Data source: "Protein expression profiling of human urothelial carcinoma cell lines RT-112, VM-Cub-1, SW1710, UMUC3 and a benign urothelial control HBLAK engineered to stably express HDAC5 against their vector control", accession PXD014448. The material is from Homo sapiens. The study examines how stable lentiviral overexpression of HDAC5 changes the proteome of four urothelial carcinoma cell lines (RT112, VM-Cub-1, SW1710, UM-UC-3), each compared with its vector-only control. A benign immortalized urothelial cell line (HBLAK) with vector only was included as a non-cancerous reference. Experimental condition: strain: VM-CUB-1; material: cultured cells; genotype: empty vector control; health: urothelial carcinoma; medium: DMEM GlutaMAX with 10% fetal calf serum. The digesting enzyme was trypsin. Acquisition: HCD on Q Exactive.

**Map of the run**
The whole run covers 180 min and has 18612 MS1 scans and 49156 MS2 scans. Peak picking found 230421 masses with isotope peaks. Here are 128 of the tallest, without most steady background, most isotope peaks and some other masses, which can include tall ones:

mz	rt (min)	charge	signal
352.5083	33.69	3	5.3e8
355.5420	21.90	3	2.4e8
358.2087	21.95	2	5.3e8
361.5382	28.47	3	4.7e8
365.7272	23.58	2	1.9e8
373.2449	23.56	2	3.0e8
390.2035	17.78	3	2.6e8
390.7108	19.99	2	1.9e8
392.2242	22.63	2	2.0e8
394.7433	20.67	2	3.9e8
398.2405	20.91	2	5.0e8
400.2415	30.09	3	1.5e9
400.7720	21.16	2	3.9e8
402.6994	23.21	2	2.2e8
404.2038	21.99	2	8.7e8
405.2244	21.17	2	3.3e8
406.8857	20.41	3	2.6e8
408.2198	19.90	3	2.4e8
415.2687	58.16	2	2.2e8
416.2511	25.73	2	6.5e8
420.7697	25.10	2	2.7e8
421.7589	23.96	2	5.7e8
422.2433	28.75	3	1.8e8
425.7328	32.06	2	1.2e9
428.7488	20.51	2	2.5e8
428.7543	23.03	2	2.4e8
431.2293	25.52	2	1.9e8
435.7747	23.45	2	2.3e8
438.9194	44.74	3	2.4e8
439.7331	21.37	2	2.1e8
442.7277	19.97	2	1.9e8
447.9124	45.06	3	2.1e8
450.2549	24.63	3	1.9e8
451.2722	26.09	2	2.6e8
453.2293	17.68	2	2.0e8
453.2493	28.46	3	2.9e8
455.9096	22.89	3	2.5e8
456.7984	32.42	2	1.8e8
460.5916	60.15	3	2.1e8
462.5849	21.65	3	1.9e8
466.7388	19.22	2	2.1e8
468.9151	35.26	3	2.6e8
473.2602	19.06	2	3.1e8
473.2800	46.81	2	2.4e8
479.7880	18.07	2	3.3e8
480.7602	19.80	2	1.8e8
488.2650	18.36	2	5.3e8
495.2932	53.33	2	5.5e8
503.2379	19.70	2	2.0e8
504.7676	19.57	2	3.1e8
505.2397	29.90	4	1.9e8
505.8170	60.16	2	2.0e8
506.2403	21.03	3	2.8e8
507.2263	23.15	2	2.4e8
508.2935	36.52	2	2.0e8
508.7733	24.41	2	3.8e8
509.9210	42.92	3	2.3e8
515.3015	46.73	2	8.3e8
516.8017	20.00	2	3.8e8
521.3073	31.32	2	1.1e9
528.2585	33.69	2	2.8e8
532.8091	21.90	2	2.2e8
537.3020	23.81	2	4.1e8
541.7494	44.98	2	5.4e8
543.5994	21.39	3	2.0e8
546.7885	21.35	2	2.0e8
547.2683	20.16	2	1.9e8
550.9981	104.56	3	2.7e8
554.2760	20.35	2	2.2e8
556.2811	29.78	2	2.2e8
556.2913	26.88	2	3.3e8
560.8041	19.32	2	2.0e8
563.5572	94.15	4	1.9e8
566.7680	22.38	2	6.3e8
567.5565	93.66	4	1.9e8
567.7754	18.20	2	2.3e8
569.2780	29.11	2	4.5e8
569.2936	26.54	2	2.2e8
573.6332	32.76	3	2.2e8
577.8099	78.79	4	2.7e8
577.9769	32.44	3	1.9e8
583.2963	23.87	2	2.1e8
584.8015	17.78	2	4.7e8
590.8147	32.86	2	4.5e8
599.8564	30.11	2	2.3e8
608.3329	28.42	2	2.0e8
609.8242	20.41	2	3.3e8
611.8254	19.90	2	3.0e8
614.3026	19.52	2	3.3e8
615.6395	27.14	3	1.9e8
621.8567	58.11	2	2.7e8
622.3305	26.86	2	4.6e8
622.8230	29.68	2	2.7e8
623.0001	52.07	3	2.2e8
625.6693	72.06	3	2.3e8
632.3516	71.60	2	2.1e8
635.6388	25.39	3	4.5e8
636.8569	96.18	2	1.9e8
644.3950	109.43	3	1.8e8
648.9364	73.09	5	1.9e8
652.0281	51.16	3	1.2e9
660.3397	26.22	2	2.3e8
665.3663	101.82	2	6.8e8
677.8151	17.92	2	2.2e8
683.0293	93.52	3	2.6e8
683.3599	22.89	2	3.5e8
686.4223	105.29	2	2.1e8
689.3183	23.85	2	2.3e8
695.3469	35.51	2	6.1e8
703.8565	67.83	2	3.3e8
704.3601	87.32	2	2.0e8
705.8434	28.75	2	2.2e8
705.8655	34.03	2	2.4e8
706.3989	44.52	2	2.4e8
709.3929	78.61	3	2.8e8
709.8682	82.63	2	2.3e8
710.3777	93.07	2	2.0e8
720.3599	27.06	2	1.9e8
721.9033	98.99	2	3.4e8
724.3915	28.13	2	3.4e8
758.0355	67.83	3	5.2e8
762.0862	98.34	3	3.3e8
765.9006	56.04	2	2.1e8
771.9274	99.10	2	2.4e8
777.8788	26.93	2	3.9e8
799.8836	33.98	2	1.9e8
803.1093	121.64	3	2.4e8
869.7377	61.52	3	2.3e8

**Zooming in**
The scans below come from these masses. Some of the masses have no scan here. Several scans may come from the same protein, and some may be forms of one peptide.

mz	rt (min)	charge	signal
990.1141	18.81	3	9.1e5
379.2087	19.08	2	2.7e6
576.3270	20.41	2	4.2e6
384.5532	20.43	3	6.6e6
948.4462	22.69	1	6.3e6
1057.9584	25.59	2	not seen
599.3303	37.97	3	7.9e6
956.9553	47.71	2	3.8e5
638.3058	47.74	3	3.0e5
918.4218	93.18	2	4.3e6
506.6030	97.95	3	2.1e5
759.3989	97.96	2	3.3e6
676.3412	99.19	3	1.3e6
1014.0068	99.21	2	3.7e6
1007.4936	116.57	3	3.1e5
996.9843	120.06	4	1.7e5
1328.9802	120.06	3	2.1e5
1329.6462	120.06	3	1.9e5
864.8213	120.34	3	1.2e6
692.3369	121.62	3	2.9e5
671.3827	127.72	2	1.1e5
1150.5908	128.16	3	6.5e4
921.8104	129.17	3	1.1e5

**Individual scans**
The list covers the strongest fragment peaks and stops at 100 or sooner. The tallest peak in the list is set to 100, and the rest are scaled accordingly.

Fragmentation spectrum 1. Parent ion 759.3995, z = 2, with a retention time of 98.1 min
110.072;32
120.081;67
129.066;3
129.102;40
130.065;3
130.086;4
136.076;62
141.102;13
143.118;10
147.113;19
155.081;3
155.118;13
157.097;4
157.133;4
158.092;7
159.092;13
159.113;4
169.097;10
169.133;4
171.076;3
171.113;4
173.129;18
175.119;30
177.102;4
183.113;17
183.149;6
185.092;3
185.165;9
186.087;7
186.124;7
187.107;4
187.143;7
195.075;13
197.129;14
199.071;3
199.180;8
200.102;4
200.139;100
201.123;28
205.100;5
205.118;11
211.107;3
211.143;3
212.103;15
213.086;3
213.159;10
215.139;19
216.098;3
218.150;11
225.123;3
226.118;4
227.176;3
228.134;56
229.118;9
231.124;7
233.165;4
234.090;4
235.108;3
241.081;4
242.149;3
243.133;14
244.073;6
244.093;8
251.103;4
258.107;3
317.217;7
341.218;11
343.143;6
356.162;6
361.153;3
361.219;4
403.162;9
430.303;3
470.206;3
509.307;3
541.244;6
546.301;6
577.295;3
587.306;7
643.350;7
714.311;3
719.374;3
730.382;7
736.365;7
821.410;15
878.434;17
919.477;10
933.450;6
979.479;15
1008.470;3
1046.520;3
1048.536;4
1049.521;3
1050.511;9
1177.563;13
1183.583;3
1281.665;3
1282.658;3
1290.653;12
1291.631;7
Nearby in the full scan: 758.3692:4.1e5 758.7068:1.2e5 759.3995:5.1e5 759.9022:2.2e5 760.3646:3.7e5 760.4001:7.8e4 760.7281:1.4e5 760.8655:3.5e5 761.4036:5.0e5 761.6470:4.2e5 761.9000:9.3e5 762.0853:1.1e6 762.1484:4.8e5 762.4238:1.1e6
Candidates, best first: {"NILEESLC(cam)ELVAK": 0.99}
Source protein: DNA-dependent protein kinase catalytic subunit (PRKDC, P78527)
Explained peaks: 147.113 -> y1+ | 218.150 -> y2+ | 317.217 -> y3+ | 430.303 -> y4+ | 719.374 -> y6+ | 1048.536 -> y9+ | 1177.563 -> y10+ | 1290.653 -> y11+ | 228.134 -> b2+ | 341.218 -> b3+ | 129.102 -> y1-H2O+ | 130.086 -> y1-NH3+ | 201.123 -> y2-NH3+ | 211.107 -> b2-NH3+ | 200.139 -> a2+ | 343.143 -> SLC(cam)-H2O internal | 361.153 -> SLC(cam) internal | 403.162 -> LC(cam)E internal

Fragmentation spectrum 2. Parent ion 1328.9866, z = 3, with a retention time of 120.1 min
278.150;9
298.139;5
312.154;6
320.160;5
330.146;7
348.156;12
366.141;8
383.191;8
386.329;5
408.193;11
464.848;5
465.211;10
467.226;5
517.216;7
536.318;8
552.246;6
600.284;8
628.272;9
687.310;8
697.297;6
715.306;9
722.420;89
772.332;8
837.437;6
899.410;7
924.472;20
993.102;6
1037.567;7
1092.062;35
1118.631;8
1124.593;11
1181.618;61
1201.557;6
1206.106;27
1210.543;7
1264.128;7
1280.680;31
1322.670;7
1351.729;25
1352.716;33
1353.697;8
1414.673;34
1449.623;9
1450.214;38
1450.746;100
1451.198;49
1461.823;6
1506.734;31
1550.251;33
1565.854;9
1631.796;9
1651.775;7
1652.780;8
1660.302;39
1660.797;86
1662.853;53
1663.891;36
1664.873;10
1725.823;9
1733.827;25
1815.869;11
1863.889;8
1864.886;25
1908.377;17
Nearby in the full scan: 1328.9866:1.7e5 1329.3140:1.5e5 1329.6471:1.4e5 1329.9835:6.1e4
Candidates, best first: {"GISPYFGYSIAGNMDLDRNSYPDVAVGSLSDSVTIFR isolated at M+1": 0.99}
Source protein: Integrin alpha-6 (ITGA6, P23229)
Explained peaks: 536.318 -> y4+ | 722.420 -> y6+ | 837.437 -> y7+ | 924.472 -> y8+ | 1037.567 -> y9+ | 1124.593 -> y10+ | 1181.618 -> y11+ | 1280.680 -> y12+ | 1351.729 -> y13+ | 1662.853 -> y16+ | 1092.062 -> y20++ | 1206.106 -> y22++ | 1414.673 -> y26++ | 1450.214 -> y27++ | 1506.734 -> y28++ | 1550.251 -> y29++ | 1631.796 -> y30++ | 1660.302 -> y31++ | 1733.827 -> y32++ | 1863.889 -> y34++ | 1651.775 -> y31-NH3++ | 1201.557 -> b22-NH3++ | 312.154 -> PDV internal | 330.146 -> SPY-H2O internal | 348.156 -> SPY internal | 383.191 -> PDVA internal | 408.193 -> PYF internal | 465.211 -> PYFG internal | 628.272 -> PYFGY internal | 715.306 -> PYFGYS internal | 1660.797 -> y31++ 13C

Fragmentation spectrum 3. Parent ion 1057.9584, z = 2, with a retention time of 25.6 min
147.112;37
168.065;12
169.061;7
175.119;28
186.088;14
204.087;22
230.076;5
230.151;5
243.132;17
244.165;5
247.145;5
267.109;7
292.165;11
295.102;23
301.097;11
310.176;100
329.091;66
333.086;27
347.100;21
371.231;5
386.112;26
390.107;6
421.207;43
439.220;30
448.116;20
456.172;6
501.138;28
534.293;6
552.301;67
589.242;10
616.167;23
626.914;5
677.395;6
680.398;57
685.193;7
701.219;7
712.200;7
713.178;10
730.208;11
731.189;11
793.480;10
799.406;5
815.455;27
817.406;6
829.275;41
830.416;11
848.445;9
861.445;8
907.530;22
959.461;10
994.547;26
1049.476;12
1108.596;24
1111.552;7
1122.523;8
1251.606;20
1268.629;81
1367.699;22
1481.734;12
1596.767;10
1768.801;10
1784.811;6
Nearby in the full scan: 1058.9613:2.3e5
Candidates, best first: {"EGC(cam)GDDNVC(cam)NSNLKLEYK": 0.99}
Source protein: Integrin alpha-6 (ITGA6, P23229)
Explained peaks: 147.112 -> y1+ | 310.176 -> y2+ | 439.220 -> y3+ | 552.301 -> y4+ | 680.398 -> y5+ | 793.480 -> y6+ | 907.530 -> y7+ | 994.547 -> y8+ | 1108.596 -> y9+ | 1268.629 -> y10+ | 1367.699 -> y11+ | 1481.734 -> y12+ | 1596.767 -> y13+ | 1768.801 -> y15+ | 347.100 -> b3+ | 292.165 -> y2-H2O+ | 421.207 -> y3-H2O+ | 534.293 -> y4-H2O+ | 1251.606 -> y10-NH3+ | 169.061 -> b2-H2O+ | 329.091 -> b3-H2O+ | 386.112 -> b4-H2O+ | 501.138 -> b5-H2O+ | 616.167 -> b6-H2O+ | 730.208 -> b7-H2O+ | 731.189 -> b7-NH3+ | 829.275 -> b8-H2O+ | 230.076 -> DN internal | 243.132 -> LE internal | 333.086 -> C(cam)GD internal | 371.231 -> KLE internal | 390.107 -> GC(cam)GD internal | 448.116 -> C(cam)GDD internal

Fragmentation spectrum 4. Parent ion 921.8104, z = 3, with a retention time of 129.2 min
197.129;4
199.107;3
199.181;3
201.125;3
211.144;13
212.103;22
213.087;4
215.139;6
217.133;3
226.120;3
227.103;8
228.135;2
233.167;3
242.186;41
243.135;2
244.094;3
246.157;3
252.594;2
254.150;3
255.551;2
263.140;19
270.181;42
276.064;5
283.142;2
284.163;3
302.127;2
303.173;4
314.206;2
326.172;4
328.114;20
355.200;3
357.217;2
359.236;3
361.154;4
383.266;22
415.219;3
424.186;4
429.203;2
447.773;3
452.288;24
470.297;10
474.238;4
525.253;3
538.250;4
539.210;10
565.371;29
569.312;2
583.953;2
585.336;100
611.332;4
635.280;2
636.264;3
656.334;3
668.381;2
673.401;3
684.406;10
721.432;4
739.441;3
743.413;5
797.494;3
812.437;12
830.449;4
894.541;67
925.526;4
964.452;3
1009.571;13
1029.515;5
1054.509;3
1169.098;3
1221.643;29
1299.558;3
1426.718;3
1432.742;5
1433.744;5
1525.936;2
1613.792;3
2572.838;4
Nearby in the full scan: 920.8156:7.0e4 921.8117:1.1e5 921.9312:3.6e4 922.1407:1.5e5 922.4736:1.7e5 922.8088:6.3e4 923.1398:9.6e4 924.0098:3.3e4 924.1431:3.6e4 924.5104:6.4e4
Candidates, best first: {"(cam)-VLLSIC(cam)SLLC(cam)DPNPDDPLVPEIAR": 0.75}
Source protein: Ubiquitin-conjugating enzyme E2 D2 (UBE2D2, P62837) (or a close relative), if the peptide is right
Explained peaks: 246.157 -> y2+ | 359.236 -> y3+ | 585.336 -> y5+ | 684.406 -> y6+ | 797.494 -> y7+ | 894.541 -> y8+ | 447.773 -> y8++ | 1009.571 -> y9+ | 1221.643 -> y11+ | 611.332 -> y11++ | 1432.742 -> y13+ | 270.181 -> b2+ | 383.266 -> b3+ | 470.297 -> b4+ | 743.413 -> b6+ | 830.449 -> b7+ | 284.163 -> y5-H2O++ | 452.288 -> b4-H2O+ | 565.371 -> b5-H2O+ | 812.437 -> b7-H2O+ | 925.526 -> b8-H2O+ | 242.186 -> a2+ | 197.129 -> VP internal | 199.107 -> PE-CO internal | 201.125 -> LS internal | 211.144 -> PL internal | 212.103 -> PN internal | 213.087 -> DP internal | 215.139 -> EI-CO internal | 227.103 -> PE internal | 243.135 -> EI internal | 276.064 -> C(cam)D internal | 314.206 -> LLS internal | 326.172 -> DPL internal | 328.114 -> PDD internal | 361.154 -> SIC(cam) internal | 424.186 -> DPNP internal | 474.238 -> LSIC(cam) internal | 538.250 -> PDDPL internal | 539.210 -> PNPDD internal | 636.264 -> PNPDDP internal | 1433.744 -> y13+ 13C

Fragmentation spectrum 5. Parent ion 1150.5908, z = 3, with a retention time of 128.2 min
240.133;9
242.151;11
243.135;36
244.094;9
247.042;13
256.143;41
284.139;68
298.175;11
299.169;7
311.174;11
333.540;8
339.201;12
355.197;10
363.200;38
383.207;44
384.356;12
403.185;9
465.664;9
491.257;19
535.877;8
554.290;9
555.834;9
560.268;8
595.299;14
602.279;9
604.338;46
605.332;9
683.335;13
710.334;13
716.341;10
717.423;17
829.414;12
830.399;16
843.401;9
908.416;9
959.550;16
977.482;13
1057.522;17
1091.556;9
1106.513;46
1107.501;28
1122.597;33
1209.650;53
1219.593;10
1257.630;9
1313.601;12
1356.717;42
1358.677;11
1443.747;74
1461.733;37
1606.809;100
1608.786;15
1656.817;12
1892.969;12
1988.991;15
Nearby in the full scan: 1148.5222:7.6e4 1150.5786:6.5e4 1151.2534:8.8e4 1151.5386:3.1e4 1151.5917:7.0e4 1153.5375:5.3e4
Candidates, best first: {"EILPEKQAEFFEPWVYSFSYELILQSTR": 0.90}
Source protein: DNA-dependent protein kinase catalytic subunit (PRKDC, P78527)
Explained peaks: 363.200 -> y3+ | 491.257 -> y4+ | 604.338 -> y5+ | 717.423 -> y6+ | 959.550 -> y8+ | 1122.597 -> y9+ | 1209.650 -> y10+ | 605.332 -> y10++ | 1356.717 -> y11+ | 1443.747 -> y12+ | 1606.809 -> y13+ | 1988.991 -> y16+ | 243.135 -> b2+ | 1461.733 -> b12+ | 242.151 -> LQ internal | 256.143 -> PW-CO internal | 284.139 -> PW internal | 355.197 -> PEK internal | 383.207 -> PWV internal | 554.290 -> PEKQA internal | 683.335 -> PEKQAE internal

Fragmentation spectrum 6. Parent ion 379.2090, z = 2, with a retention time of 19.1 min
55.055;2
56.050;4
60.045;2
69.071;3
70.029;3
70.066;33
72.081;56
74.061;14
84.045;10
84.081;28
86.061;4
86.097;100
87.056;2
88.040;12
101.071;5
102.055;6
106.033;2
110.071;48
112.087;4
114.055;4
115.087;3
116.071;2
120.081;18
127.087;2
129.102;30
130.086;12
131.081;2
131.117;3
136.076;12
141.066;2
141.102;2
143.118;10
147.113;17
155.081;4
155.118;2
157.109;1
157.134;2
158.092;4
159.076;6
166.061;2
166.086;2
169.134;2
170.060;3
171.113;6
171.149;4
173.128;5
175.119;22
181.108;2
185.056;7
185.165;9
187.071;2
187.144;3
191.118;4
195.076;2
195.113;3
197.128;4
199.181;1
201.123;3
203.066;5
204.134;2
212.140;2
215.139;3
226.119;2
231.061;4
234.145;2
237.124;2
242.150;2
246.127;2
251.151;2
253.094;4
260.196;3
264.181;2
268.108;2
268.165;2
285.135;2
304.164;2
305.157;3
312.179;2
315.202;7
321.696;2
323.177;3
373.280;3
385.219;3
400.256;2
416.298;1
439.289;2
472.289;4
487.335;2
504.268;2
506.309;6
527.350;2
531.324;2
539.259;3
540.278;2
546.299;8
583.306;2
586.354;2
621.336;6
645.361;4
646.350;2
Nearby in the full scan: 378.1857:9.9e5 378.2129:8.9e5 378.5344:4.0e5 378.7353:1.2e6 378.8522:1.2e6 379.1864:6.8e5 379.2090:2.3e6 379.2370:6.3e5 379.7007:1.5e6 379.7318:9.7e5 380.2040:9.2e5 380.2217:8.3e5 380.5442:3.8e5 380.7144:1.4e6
Candidates, best first: not identified

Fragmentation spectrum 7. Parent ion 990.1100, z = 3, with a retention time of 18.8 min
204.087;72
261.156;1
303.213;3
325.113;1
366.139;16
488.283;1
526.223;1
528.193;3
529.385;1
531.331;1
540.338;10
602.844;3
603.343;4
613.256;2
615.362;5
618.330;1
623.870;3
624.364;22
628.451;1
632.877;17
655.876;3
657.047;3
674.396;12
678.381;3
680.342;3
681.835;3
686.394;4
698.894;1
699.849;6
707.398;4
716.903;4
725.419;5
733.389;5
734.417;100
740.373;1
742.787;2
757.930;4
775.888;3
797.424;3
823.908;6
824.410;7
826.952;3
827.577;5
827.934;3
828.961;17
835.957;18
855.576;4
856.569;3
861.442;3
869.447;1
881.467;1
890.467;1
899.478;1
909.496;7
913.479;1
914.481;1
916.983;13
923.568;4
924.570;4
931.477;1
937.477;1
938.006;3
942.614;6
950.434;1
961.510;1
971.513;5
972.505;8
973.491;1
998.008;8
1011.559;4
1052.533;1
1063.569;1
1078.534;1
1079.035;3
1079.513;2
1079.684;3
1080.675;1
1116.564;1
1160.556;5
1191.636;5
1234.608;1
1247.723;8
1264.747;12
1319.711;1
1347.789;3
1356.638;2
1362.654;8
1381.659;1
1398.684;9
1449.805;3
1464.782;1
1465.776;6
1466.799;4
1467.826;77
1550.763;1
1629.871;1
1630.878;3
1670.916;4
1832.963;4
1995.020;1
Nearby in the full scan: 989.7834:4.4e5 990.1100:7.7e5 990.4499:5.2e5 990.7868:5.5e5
Candidates, best first: {"AN(HexNAc2Hex8)HSGAVVLLKR isolated at M+1": 0.90}
Source protein: Integrin alpha-6 (ITGA6, P23229)
Explained peaks: 303.213 -> y2+ | 529.385 -> y4+ | 628.451 -> y5+ | 855.576 -> y8+ | 942.614 -> y9+ | 1079.684 -> y10+ | 540.338 -> y10++ | 531.331 -> y10-H2O++ | 204.087 -> HexNAc oxonium | 366.139 -> HexHexNAc oxonium | 528.193 -> Hex2HexNAc oxonium | 632.877 -> Y0++ | 734.417 -> Y1++ | 835.957 -> Y2++ | 916.983 -> Y3++ | 998.008 -> Y4++ | 1079.035 -> Y5++ | 1264.747 -> Y0+ | 1467.826 -> Y1+ | 1670.916 -> Y2+ | 1832.963 -> Y3+ | 1995.020 -> Y4+

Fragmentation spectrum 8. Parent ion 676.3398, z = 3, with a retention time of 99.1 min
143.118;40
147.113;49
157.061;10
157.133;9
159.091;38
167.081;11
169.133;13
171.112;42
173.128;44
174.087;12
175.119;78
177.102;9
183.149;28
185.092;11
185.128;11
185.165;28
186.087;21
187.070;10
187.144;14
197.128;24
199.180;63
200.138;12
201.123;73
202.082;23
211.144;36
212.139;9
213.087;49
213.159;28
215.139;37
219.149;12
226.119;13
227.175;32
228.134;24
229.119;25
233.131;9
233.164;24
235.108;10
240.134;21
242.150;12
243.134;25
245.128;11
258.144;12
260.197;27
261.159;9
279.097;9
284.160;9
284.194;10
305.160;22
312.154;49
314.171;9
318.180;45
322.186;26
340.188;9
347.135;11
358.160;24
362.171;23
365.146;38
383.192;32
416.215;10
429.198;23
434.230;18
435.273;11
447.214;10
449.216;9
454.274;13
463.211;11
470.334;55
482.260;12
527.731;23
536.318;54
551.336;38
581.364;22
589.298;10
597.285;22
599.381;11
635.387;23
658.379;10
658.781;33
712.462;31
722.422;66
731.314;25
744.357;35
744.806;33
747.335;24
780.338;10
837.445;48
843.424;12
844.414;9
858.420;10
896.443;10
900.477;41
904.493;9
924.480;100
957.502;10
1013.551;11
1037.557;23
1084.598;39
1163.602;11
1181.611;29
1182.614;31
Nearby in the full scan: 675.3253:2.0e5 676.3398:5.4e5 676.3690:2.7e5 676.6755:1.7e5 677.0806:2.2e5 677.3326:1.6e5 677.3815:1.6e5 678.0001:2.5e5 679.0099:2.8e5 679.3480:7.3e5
Candidates, best first: {"NSYPDVAVGSLSDSVTIFR": 0.99}
Source protein: Integrin alpha-6 (ITGA6, P23229)
Explained peaks: 175.119 -> y1+ | 322.186 -> y2+ | 435.273 -> y3+ | 536.318 -> y4+ | 635.387 -> y5+ | 722.422 -> y6+ | 837.445 -> y7+ | 924.480 -> y8+ | 1037.557 -> y9+ | 1181.611 -> y11+ | 202.082 -> b2+ | 365.146 -> b3+ | 747.335 -> b7+ | 305.160 -> y2-NH3+ | 1163.602 -> y11-H2O+ | 347.135 -> b3-H2O+ | 174.087 -> a2+ | 228.134 -> AVG internal | 240.134 -> GSL-H2O internal | 258.144 -> GSL internal | 312.154 -> PDV internal | 383.192 -> PDVA internal | 482.260 -> PDVAV internal | 1182.614 -> y11+ 13C

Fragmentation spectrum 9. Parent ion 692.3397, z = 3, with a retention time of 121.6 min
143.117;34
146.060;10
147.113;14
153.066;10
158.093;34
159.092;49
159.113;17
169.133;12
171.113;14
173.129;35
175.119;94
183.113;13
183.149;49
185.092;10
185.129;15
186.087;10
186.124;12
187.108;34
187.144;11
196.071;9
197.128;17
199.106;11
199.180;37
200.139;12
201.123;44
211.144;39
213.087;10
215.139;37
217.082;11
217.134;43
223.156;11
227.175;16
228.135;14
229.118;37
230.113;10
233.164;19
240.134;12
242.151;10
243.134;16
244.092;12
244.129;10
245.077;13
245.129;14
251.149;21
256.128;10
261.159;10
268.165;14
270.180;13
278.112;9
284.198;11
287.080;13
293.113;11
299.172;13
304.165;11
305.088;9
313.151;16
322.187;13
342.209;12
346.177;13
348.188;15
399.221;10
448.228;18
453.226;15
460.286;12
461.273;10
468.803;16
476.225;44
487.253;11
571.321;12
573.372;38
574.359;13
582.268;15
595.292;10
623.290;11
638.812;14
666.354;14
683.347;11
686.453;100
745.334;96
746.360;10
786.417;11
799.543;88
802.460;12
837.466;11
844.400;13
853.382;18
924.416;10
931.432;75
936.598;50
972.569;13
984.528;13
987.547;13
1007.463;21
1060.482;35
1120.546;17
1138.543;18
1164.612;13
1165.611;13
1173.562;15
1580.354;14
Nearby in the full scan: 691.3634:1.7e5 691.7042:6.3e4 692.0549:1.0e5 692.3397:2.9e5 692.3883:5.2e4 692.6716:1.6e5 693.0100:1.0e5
Candidates, best first: {"GSC(cam)VTQVGLLESVYEMFR": 0.99}
Source protein: DNA-dependent protein kinase catalytic subunit (PRKDC, P78527)
Explained peaks: 175.119 -> y1+ | 322.187 -> y2+ | 453.226 -> y3+ | 582.268 -> y4+ | 745.334 -> y5+ | 844.400 -> y6+ | 931.432 -> y7+ | 1060.482 -> y8+ | 1173.562 -> y9+ | 305.088 -> b3+ | 158.093 -> y1-NH3+ | 287.080 -> b3-H2O+ | 270.180 -> VGL internal | 284.198 -> GLL internal

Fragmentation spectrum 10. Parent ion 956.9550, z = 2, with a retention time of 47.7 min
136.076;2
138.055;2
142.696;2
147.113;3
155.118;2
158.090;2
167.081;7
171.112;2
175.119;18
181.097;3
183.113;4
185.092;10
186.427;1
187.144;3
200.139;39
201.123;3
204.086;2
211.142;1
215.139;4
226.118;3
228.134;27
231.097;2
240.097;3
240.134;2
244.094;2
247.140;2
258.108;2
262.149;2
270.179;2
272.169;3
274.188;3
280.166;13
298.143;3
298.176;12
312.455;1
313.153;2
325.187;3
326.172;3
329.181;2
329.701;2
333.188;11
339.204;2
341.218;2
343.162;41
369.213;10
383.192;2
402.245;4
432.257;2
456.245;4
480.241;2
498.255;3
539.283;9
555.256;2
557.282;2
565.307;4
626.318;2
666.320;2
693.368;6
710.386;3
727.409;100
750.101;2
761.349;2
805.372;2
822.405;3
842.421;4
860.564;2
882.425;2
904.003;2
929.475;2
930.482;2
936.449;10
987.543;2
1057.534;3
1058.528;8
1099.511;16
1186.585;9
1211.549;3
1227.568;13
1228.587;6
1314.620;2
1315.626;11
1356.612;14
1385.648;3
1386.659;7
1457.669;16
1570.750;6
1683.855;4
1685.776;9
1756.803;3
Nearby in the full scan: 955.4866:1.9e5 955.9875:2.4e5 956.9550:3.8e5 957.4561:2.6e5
Candidates, best first: {"(cam)-VADLTEQYNEQYGAVR": 0.85}
Source protein: RNA-binding protein 4 (RBM4, Q9BWF3)
Explained peaks: 175.119 -> y1+ | 274.188 -> y2+ | 402.245 -> y4+ | 565.307 -> y5+ | 693.368 -> y6+ | 822.405 -> y7+ | 936.449 -> y8+ | 1099.511 -> y9+ | 1227.568 -> y10+ | 1356.612 -> y11+ | 1457.669 -> y12+ | 1570.750 -> y13+ | 1685.776 -> y14+ | 1756.803 -> y15+ | 228.134 -> b2+ | 343.162 -> b3+ | 456.245 -> b4+ | 557.282 -> b5+ | 158.090 -> y1-NH3+ | 805.372 -> y7-NH3+ | 539.283 -> b5-H2O+ | 200.139 -> a2+ | 171.112 -> AV internal | 187.144 -> LT-CO internal | 215.139 -> LT internal | 231.097 -> TE internal | 240.097 -> EQ-H2O internal | 244.094 -> NE internal | 258.108 -> EQ internal | 136.076 -> immonium Y

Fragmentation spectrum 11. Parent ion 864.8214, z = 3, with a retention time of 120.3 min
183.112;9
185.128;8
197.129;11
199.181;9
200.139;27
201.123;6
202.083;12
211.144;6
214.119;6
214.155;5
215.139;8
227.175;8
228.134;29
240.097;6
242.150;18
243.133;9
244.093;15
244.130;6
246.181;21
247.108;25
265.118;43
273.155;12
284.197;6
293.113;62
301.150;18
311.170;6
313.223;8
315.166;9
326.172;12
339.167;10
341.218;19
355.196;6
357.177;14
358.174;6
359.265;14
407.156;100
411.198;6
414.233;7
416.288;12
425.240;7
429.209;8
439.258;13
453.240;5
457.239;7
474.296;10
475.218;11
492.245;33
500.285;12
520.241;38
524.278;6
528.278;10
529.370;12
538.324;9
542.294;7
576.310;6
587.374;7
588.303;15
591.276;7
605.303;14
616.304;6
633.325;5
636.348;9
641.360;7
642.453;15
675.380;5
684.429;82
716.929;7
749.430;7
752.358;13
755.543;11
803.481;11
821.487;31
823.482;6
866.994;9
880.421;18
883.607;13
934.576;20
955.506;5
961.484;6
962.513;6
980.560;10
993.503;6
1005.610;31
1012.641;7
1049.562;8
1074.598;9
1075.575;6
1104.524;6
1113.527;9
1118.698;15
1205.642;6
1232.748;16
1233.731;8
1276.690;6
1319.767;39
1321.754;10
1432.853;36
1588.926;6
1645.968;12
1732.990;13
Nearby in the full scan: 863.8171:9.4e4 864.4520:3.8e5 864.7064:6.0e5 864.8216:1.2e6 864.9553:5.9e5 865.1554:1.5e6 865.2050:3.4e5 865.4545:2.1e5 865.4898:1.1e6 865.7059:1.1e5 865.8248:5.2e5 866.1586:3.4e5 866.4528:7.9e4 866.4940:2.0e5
Candidates, best first: {"YENLIAGVSGGVLSNLALHPLDLVK": 0.99}
Source protein: Solute carrier family 25 member 32 (SLC25A32, Q9H2D1)
Explained peaks: 246.181 -> y2+ | 359.265 -> y3+ | 474.296 -> y4+ | 587.374 -> y5+ | 684.429 -> y6+ | 821.487 -> y7+ | 934.576 -> y8+ | 1005.610 -> y9+ | 1118.698 -> y10+ | 1232.748 -> y11+ | 1319.767 -> y12+ | 1432.853 -> y13+ | 716.929 -> y13++ | 1588.926 -> y15+ | 1645.968 -> y16+ | 823.482 -> y16++ | 1732.990 -> y17+ | 866.994 -> y17++ | 980.560 -> y20++ | 293.113 -> b2+ | 407.156 -> b3+ | 520.241 -> b4+ | 633.325 -> b5+ | 803.481 -> y7-H2O+ | 616.304 -> b5-NH3+ | 265.118 -> a2+ | 492.245 -> a4+ | 183.112 -> LS-H2O internal | 185.128 -> IA internal | 199.181 -> LI-CO internal | 200.139 -> NL-CO internal | 201.123 -> LS internal | 202.083 -> SN internal | 211.144 -> PL internal | 214.119 -> GGV internal | 227.175 -> LI internal | 228.134 -> NL internal | 242.150 -> IAG internal | 244.093 -> EN internal | 244.130 -> GVS internal | 301.150 -> GVSG internal | 315.166 -> LSN internal | 326.172 -> PLD internal | 339.167 -> ENL-H2O internal | 341.218 -> NLI internal | 357.177 -> ENL internal | 414.233 -> VLSN internal | 439.258 -> PLDL internal | 538.324 -> PLDLV internal

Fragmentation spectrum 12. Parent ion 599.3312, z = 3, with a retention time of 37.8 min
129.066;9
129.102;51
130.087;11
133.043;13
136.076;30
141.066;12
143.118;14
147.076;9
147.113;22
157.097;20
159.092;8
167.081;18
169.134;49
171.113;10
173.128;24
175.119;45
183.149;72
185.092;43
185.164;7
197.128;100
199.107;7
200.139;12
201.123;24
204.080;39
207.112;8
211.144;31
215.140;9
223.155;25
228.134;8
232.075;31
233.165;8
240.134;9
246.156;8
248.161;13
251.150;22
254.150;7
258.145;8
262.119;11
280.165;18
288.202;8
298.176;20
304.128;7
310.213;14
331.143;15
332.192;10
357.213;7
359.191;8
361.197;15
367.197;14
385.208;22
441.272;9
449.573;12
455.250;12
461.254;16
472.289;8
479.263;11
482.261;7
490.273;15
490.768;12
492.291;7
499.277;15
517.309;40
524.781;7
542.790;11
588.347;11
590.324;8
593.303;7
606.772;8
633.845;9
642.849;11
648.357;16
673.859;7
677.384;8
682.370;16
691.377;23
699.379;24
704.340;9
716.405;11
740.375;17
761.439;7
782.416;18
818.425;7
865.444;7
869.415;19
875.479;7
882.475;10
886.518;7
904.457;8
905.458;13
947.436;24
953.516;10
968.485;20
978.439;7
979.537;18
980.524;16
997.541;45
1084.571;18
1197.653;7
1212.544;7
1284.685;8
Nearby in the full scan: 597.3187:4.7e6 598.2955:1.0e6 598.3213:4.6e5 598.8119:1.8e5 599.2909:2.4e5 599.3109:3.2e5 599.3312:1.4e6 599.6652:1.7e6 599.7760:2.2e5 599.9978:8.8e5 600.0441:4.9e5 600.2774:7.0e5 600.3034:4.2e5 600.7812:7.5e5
Candidates, best first: unknown

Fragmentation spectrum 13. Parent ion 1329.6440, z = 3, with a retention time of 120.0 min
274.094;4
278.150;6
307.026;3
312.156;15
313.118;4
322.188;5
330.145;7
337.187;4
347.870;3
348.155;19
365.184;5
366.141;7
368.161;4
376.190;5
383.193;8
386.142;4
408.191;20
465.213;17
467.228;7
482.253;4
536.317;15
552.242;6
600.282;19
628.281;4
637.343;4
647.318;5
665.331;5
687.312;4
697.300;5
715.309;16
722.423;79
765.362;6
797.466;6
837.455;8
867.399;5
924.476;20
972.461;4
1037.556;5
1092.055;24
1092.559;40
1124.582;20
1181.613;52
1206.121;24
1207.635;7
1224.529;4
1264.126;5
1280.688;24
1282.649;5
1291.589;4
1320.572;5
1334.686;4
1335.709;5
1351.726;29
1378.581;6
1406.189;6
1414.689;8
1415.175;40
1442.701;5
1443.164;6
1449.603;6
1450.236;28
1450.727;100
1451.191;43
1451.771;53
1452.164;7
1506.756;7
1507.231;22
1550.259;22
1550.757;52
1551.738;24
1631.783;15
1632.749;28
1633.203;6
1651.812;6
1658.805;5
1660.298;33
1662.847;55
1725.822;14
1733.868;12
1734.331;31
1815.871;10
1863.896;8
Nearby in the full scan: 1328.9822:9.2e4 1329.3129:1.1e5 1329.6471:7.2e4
Candidates, best first: {"GISPYFGYSIAGNMDLDRNSYPDVAVGSLSDSVTIFR isolated at M+3": 0.60, "GISPYFGYSIAGN(deam)MDLDRNSYPDVAVGSLSDSVTIFR isolated at M+2": 0.25, "GISPYFGYSIAGNMDLDRN(deam)SYPDVAVGSLSDSVTIFR isolated at M+2": 0.15}
The extra dalton could be deamidation or an isotope peak.
Source protein: Integrin alpha-6 (ITGA6, P23229)
Explained peaks (top candidate): 322.188 -> y2+ | 536.317 -> y4+ | 722.423 -> y6+ | 837.455 -> y7+ | 924.476 -> y8+ | 1037.556 -> y9+ | 1124.582 -> y10+ | 1181.613 -> y11+ | 1280.688 -> y12+ | 1351.726 -> y13+ | 1662.847 -> y16+ | 1092.055 -> y20++ | 1206.121 -> y22++ | 1414.689 -> y26++ | 1506.756 -> y28++ | 1550.259 -> y29++ | 1660.298 -> y31++ | 1863.896 -> y34++ | 665.331 -> b6+ | 972.461 -> b9+ | 1631.783 -> b31++ | 1334.686 -> y13-NH3+ | 1406.189 -> y26-NH3++ | 1651.812 -> y31-NH3++ | 337.187 -> b4-H2O+ | 647.318 -> b6-H2O+ | 867.399 -> b8-H2O+ | 312.156 -> PDV internal | 330.145 -> SPY-H2O internal | 348.155 -> SPY internal | 368.161 -> YFG internal | 383.193 -> PDVA internal | 408.191 -> PYF internal | 465.213 -> PYFG internal | 628.281 -> PYFGY internal | 715.309 -> PYFGYS internal | 1092.559 -> y20++ 13C | 1550.757 -> y29++ 13C

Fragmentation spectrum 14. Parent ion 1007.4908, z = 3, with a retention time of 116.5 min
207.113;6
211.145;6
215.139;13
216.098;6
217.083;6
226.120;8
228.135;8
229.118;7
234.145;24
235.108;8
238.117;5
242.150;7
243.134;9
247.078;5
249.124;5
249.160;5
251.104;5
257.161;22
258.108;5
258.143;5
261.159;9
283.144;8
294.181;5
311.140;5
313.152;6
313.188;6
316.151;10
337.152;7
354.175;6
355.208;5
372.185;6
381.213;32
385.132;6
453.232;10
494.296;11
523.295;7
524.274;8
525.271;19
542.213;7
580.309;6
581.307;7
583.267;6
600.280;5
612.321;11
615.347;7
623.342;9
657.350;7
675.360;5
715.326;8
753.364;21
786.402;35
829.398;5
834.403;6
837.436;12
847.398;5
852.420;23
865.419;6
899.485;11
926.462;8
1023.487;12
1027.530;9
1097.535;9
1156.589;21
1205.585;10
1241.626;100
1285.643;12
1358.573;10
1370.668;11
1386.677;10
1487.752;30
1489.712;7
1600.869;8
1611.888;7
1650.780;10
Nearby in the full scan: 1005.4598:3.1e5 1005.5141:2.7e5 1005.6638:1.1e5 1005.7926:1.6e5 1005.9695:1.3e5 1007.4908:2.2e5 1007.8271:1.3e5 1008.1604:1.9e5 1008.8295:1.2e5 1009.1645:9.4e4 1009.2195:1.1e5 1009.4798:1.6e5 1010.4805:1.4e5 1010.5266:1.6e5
Candidates, best first: {"KSC(cam)TLYVGNLSFYTTEEQIYELFSK": 0.99}
Source protein: Nuclear cap-binding protein subunit 2 (NCBP2, P52298)
Explained peaks: 234.145 -> y2+ | 381.213 -> y3+ | 494.296 -> y4+ | 623.342 -> y5+ | 786.402 -> y6+ | 899.485 -> y7+ | 1027.530 -> y8+ | 1156.589 -> y9+ | 1285.643 -> y10+ | 1386.677 -> y11+ | 1487.752 -> y12+ | 1650.780 -> y13+ | 753.364 -> b6+ | 852.420 -> b7+ | 1023.487 -> b9+ | 1370.668 -> b12+ | 834.403 -> b7-H2O+ | 1205.585 -> b11-H2O+ | 372.185 -> GNLS internal

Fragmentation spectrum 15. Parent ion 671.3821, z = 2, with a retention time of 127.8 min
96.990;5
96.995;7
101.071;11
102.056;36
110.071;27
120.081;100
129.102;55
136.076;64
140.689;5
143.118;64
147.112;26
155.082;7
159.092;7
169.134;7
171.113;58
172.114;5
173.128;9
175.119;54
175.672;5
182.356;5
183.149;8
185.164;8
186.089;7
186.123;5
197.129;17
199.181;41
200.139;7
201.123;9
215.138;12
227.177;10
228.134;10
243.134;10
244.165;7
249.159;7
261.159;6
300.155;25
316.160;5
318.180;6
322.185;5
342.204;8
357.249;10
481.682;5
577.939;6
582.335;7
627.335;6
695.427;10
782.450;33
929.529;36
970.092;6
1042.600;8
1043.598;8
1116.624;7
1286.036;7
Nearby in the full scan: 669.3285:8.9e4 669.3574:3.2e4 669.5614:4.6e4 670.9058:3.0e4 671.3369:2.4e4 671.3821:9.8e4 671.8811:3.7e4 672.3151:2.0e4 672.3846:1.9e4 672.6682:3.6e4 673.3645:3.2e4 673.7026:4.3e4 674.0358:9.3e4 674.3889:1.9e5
Candidates, best first: {"GLELFSLFLFR": 0.99}
Source protein: Ribonuclease 3 (DROSHA, Q9NRR4)
Explained peaks: 175.119 -> y1+ | 322.185 -> y2+ | 582.335 -> y4+ | 695.427 -> y5+ | 782.450 -> y6+ | 929.529 -> y7+ | 1042.600 -> y8+ | 171.113 -> b2+ | 300.155 -> b3+ | 143.118 -> a2+ | 173.128 -> SL-CO internal | 201.123 -> SL internal | 215.138 -> LE-CO internal | 243.134 -> LE internal | 261.159 -> LF internal | 102.056 -> immonium E | 120.081 -> immonium F | 172.114 -> b2+ 13C | 1043.598 -> y8+ 13C

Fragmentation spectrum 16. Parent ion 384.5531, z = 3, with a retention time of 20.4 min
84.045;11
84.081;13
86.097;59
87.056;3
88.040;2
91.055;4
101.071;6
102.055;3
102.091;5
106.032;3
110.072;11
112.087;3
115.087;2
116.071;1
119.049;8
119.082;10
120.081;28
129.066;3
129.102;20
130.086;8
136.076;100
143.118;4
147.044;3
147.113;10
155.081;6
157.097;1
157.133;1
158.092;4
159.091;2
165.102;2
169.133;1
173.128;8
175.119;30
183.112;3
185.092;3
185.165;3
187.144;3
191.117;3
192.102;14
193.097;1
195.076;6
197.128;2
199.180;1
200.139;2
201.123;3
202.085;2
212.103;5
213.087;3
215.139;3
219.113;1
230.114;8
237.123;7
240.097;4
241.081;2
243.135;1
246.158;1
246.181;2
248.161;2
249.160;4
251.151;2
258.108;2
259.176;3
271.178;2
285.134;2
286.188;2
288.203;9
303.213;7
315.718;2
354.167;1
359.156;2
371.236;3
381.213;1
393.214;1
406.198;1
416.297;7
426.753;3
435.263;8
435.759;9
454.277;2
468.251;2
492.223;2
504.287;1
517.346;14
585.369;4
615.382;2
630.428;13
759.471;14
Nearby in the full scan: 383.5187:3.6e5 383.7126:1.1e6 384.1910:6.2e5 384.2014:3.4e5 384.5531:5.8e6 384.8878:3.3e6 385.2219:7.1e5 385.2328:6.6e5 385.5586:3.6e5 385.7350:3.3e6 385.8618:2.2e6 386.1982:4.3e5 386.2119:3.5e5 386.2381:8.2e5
Candidates, best first: {"YTQELTLKR": 0.99}
Source protein: Integrin alpha-6 (ITGA6, P23229)
Explained peaks: 175.119 -> y1+ | 303.213 -> y2+ | 416.297 -> y3+ | 517.346 -> y4+ | 259.176 -> y4++ | 630.428 -> y5+ | 315.718 -> y5++ | 759.471 -> y6+ | 158.092 -> y1-NH3+ | 286.188 -> y2-NH3+ | 200.139 -> y3-NH3++ | 371.236 -> y6-H2O++ | 435.263 -> y7-H2O++ | 435.759 -> y7-NH3++ | 237.123 -> a2+ | 187.144 -> LT-CO internal | 197.128 -> LT-H2O internal | 212.103 -> TQ-H2O internal | 215.139 -> LT internal | 230.114 -> TQ internal | 240.097 -> QE-H2O internal | 243.135 -> EL internal | 258.108 -> QE internal | 359.156 -> TQE internal | 84.045 -> immonium E-H2O | 84.081 -> immonium K-NH3 | 86.097 -> immonium L/I | 101.071 -> immonium Q | 102.055 -> immonium E | 112.087 -> immonium R-NH3 | 136.076 -> immonium Y

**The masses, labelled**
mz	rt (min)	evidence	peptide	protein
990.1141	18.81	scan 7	AN(HexNAc2Hex8)HSGAVVLLKR isolated at M+1	ITGA6
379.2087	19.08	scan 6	unknown	-
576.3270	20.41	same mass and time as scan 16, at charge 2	YTQELTLKR	ITGA6
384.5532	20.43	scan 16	YTQELTLKR	ITGA6
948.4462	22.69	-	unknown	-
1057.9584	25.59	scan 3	EGC(cam)GDDNVC(cam)NSNLKLEYK	ITGA6
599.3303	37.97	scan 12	unknown	-
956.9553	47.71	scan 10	(cam)-VADLTEQYNEQYGAVR	RBM4
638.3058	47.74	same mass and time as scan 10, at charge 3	(cam)-VADLTEQYNEQYGAVR	RBM4
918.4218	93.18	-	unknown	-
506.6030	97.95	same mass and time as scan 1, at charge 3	NILEESLC(cam)ELVAK	PRKDC
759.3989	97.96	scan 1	NILEESLC(cam)ELVAK	PRKDC
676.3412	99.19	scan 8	NSYPDVAVGSLSDSVTIFR	ITGA6
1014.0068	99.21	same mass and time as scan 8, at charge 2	NSYPDVAVGSLSDSVTIFR	ITGA6
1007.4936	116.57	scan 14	KSC(cam)TLYVGNLSFYTTEEQIYELFSK	NCBP2
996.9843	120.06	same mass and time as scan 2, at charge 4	GISPYFGYSIAGNMDLDRNSYPDVAVGSLSDSVTIFR isolated at M+1	ITGA6
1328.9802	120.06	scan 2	GISPYFGYSIAGNMDLDRNSYPDVAVGSLSDSVTIFR isolated at M+1	ITGA6
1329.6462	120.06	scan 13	GISPYFGYSIAGNMDLDRNSYPDVAVGSLSDSVTIFR isolated at M+3 (uncertain)	ITGA6
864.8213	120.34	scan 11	YENLIAGVSGGVLSNLALHPLDLVK	SLC25A32
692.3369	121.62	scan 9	GSC(cam)VTQVGLLESVYEMFR	PRKDC
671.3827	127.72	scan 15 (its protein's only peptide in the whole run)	GLELFSLFLFR	DROSHA (rests on one peptide)
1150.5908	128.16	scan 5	EILPEKQAEFFEPWVYSFSYELILQSTR	PRKDC
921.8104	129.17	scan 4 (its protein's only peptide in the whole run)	(cam)-VLLSIC(cam)SLLC(cam)DPNPDDPLVPEIAR (uncertain)	UBE2D2 (or a close relative), if the peptide is right (rests on one peptide)

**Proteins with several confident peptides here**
- Scans 1, 5 and 9: 3 peptides of DNA-dependent protein kinase catalytic subunit (PRKDC, P78527). These scans cover residues 632-659, 1789-1806 and 2335-2347 of its 4128 residues.
- Scans 2, 3, 7, 8, 13 and 16: 5 peptides of Integrin alpha-6 (ITGA6, P23229). These scans cover residues 322-333, 466-502, 587-595 and 663-680 of its 1130 residues.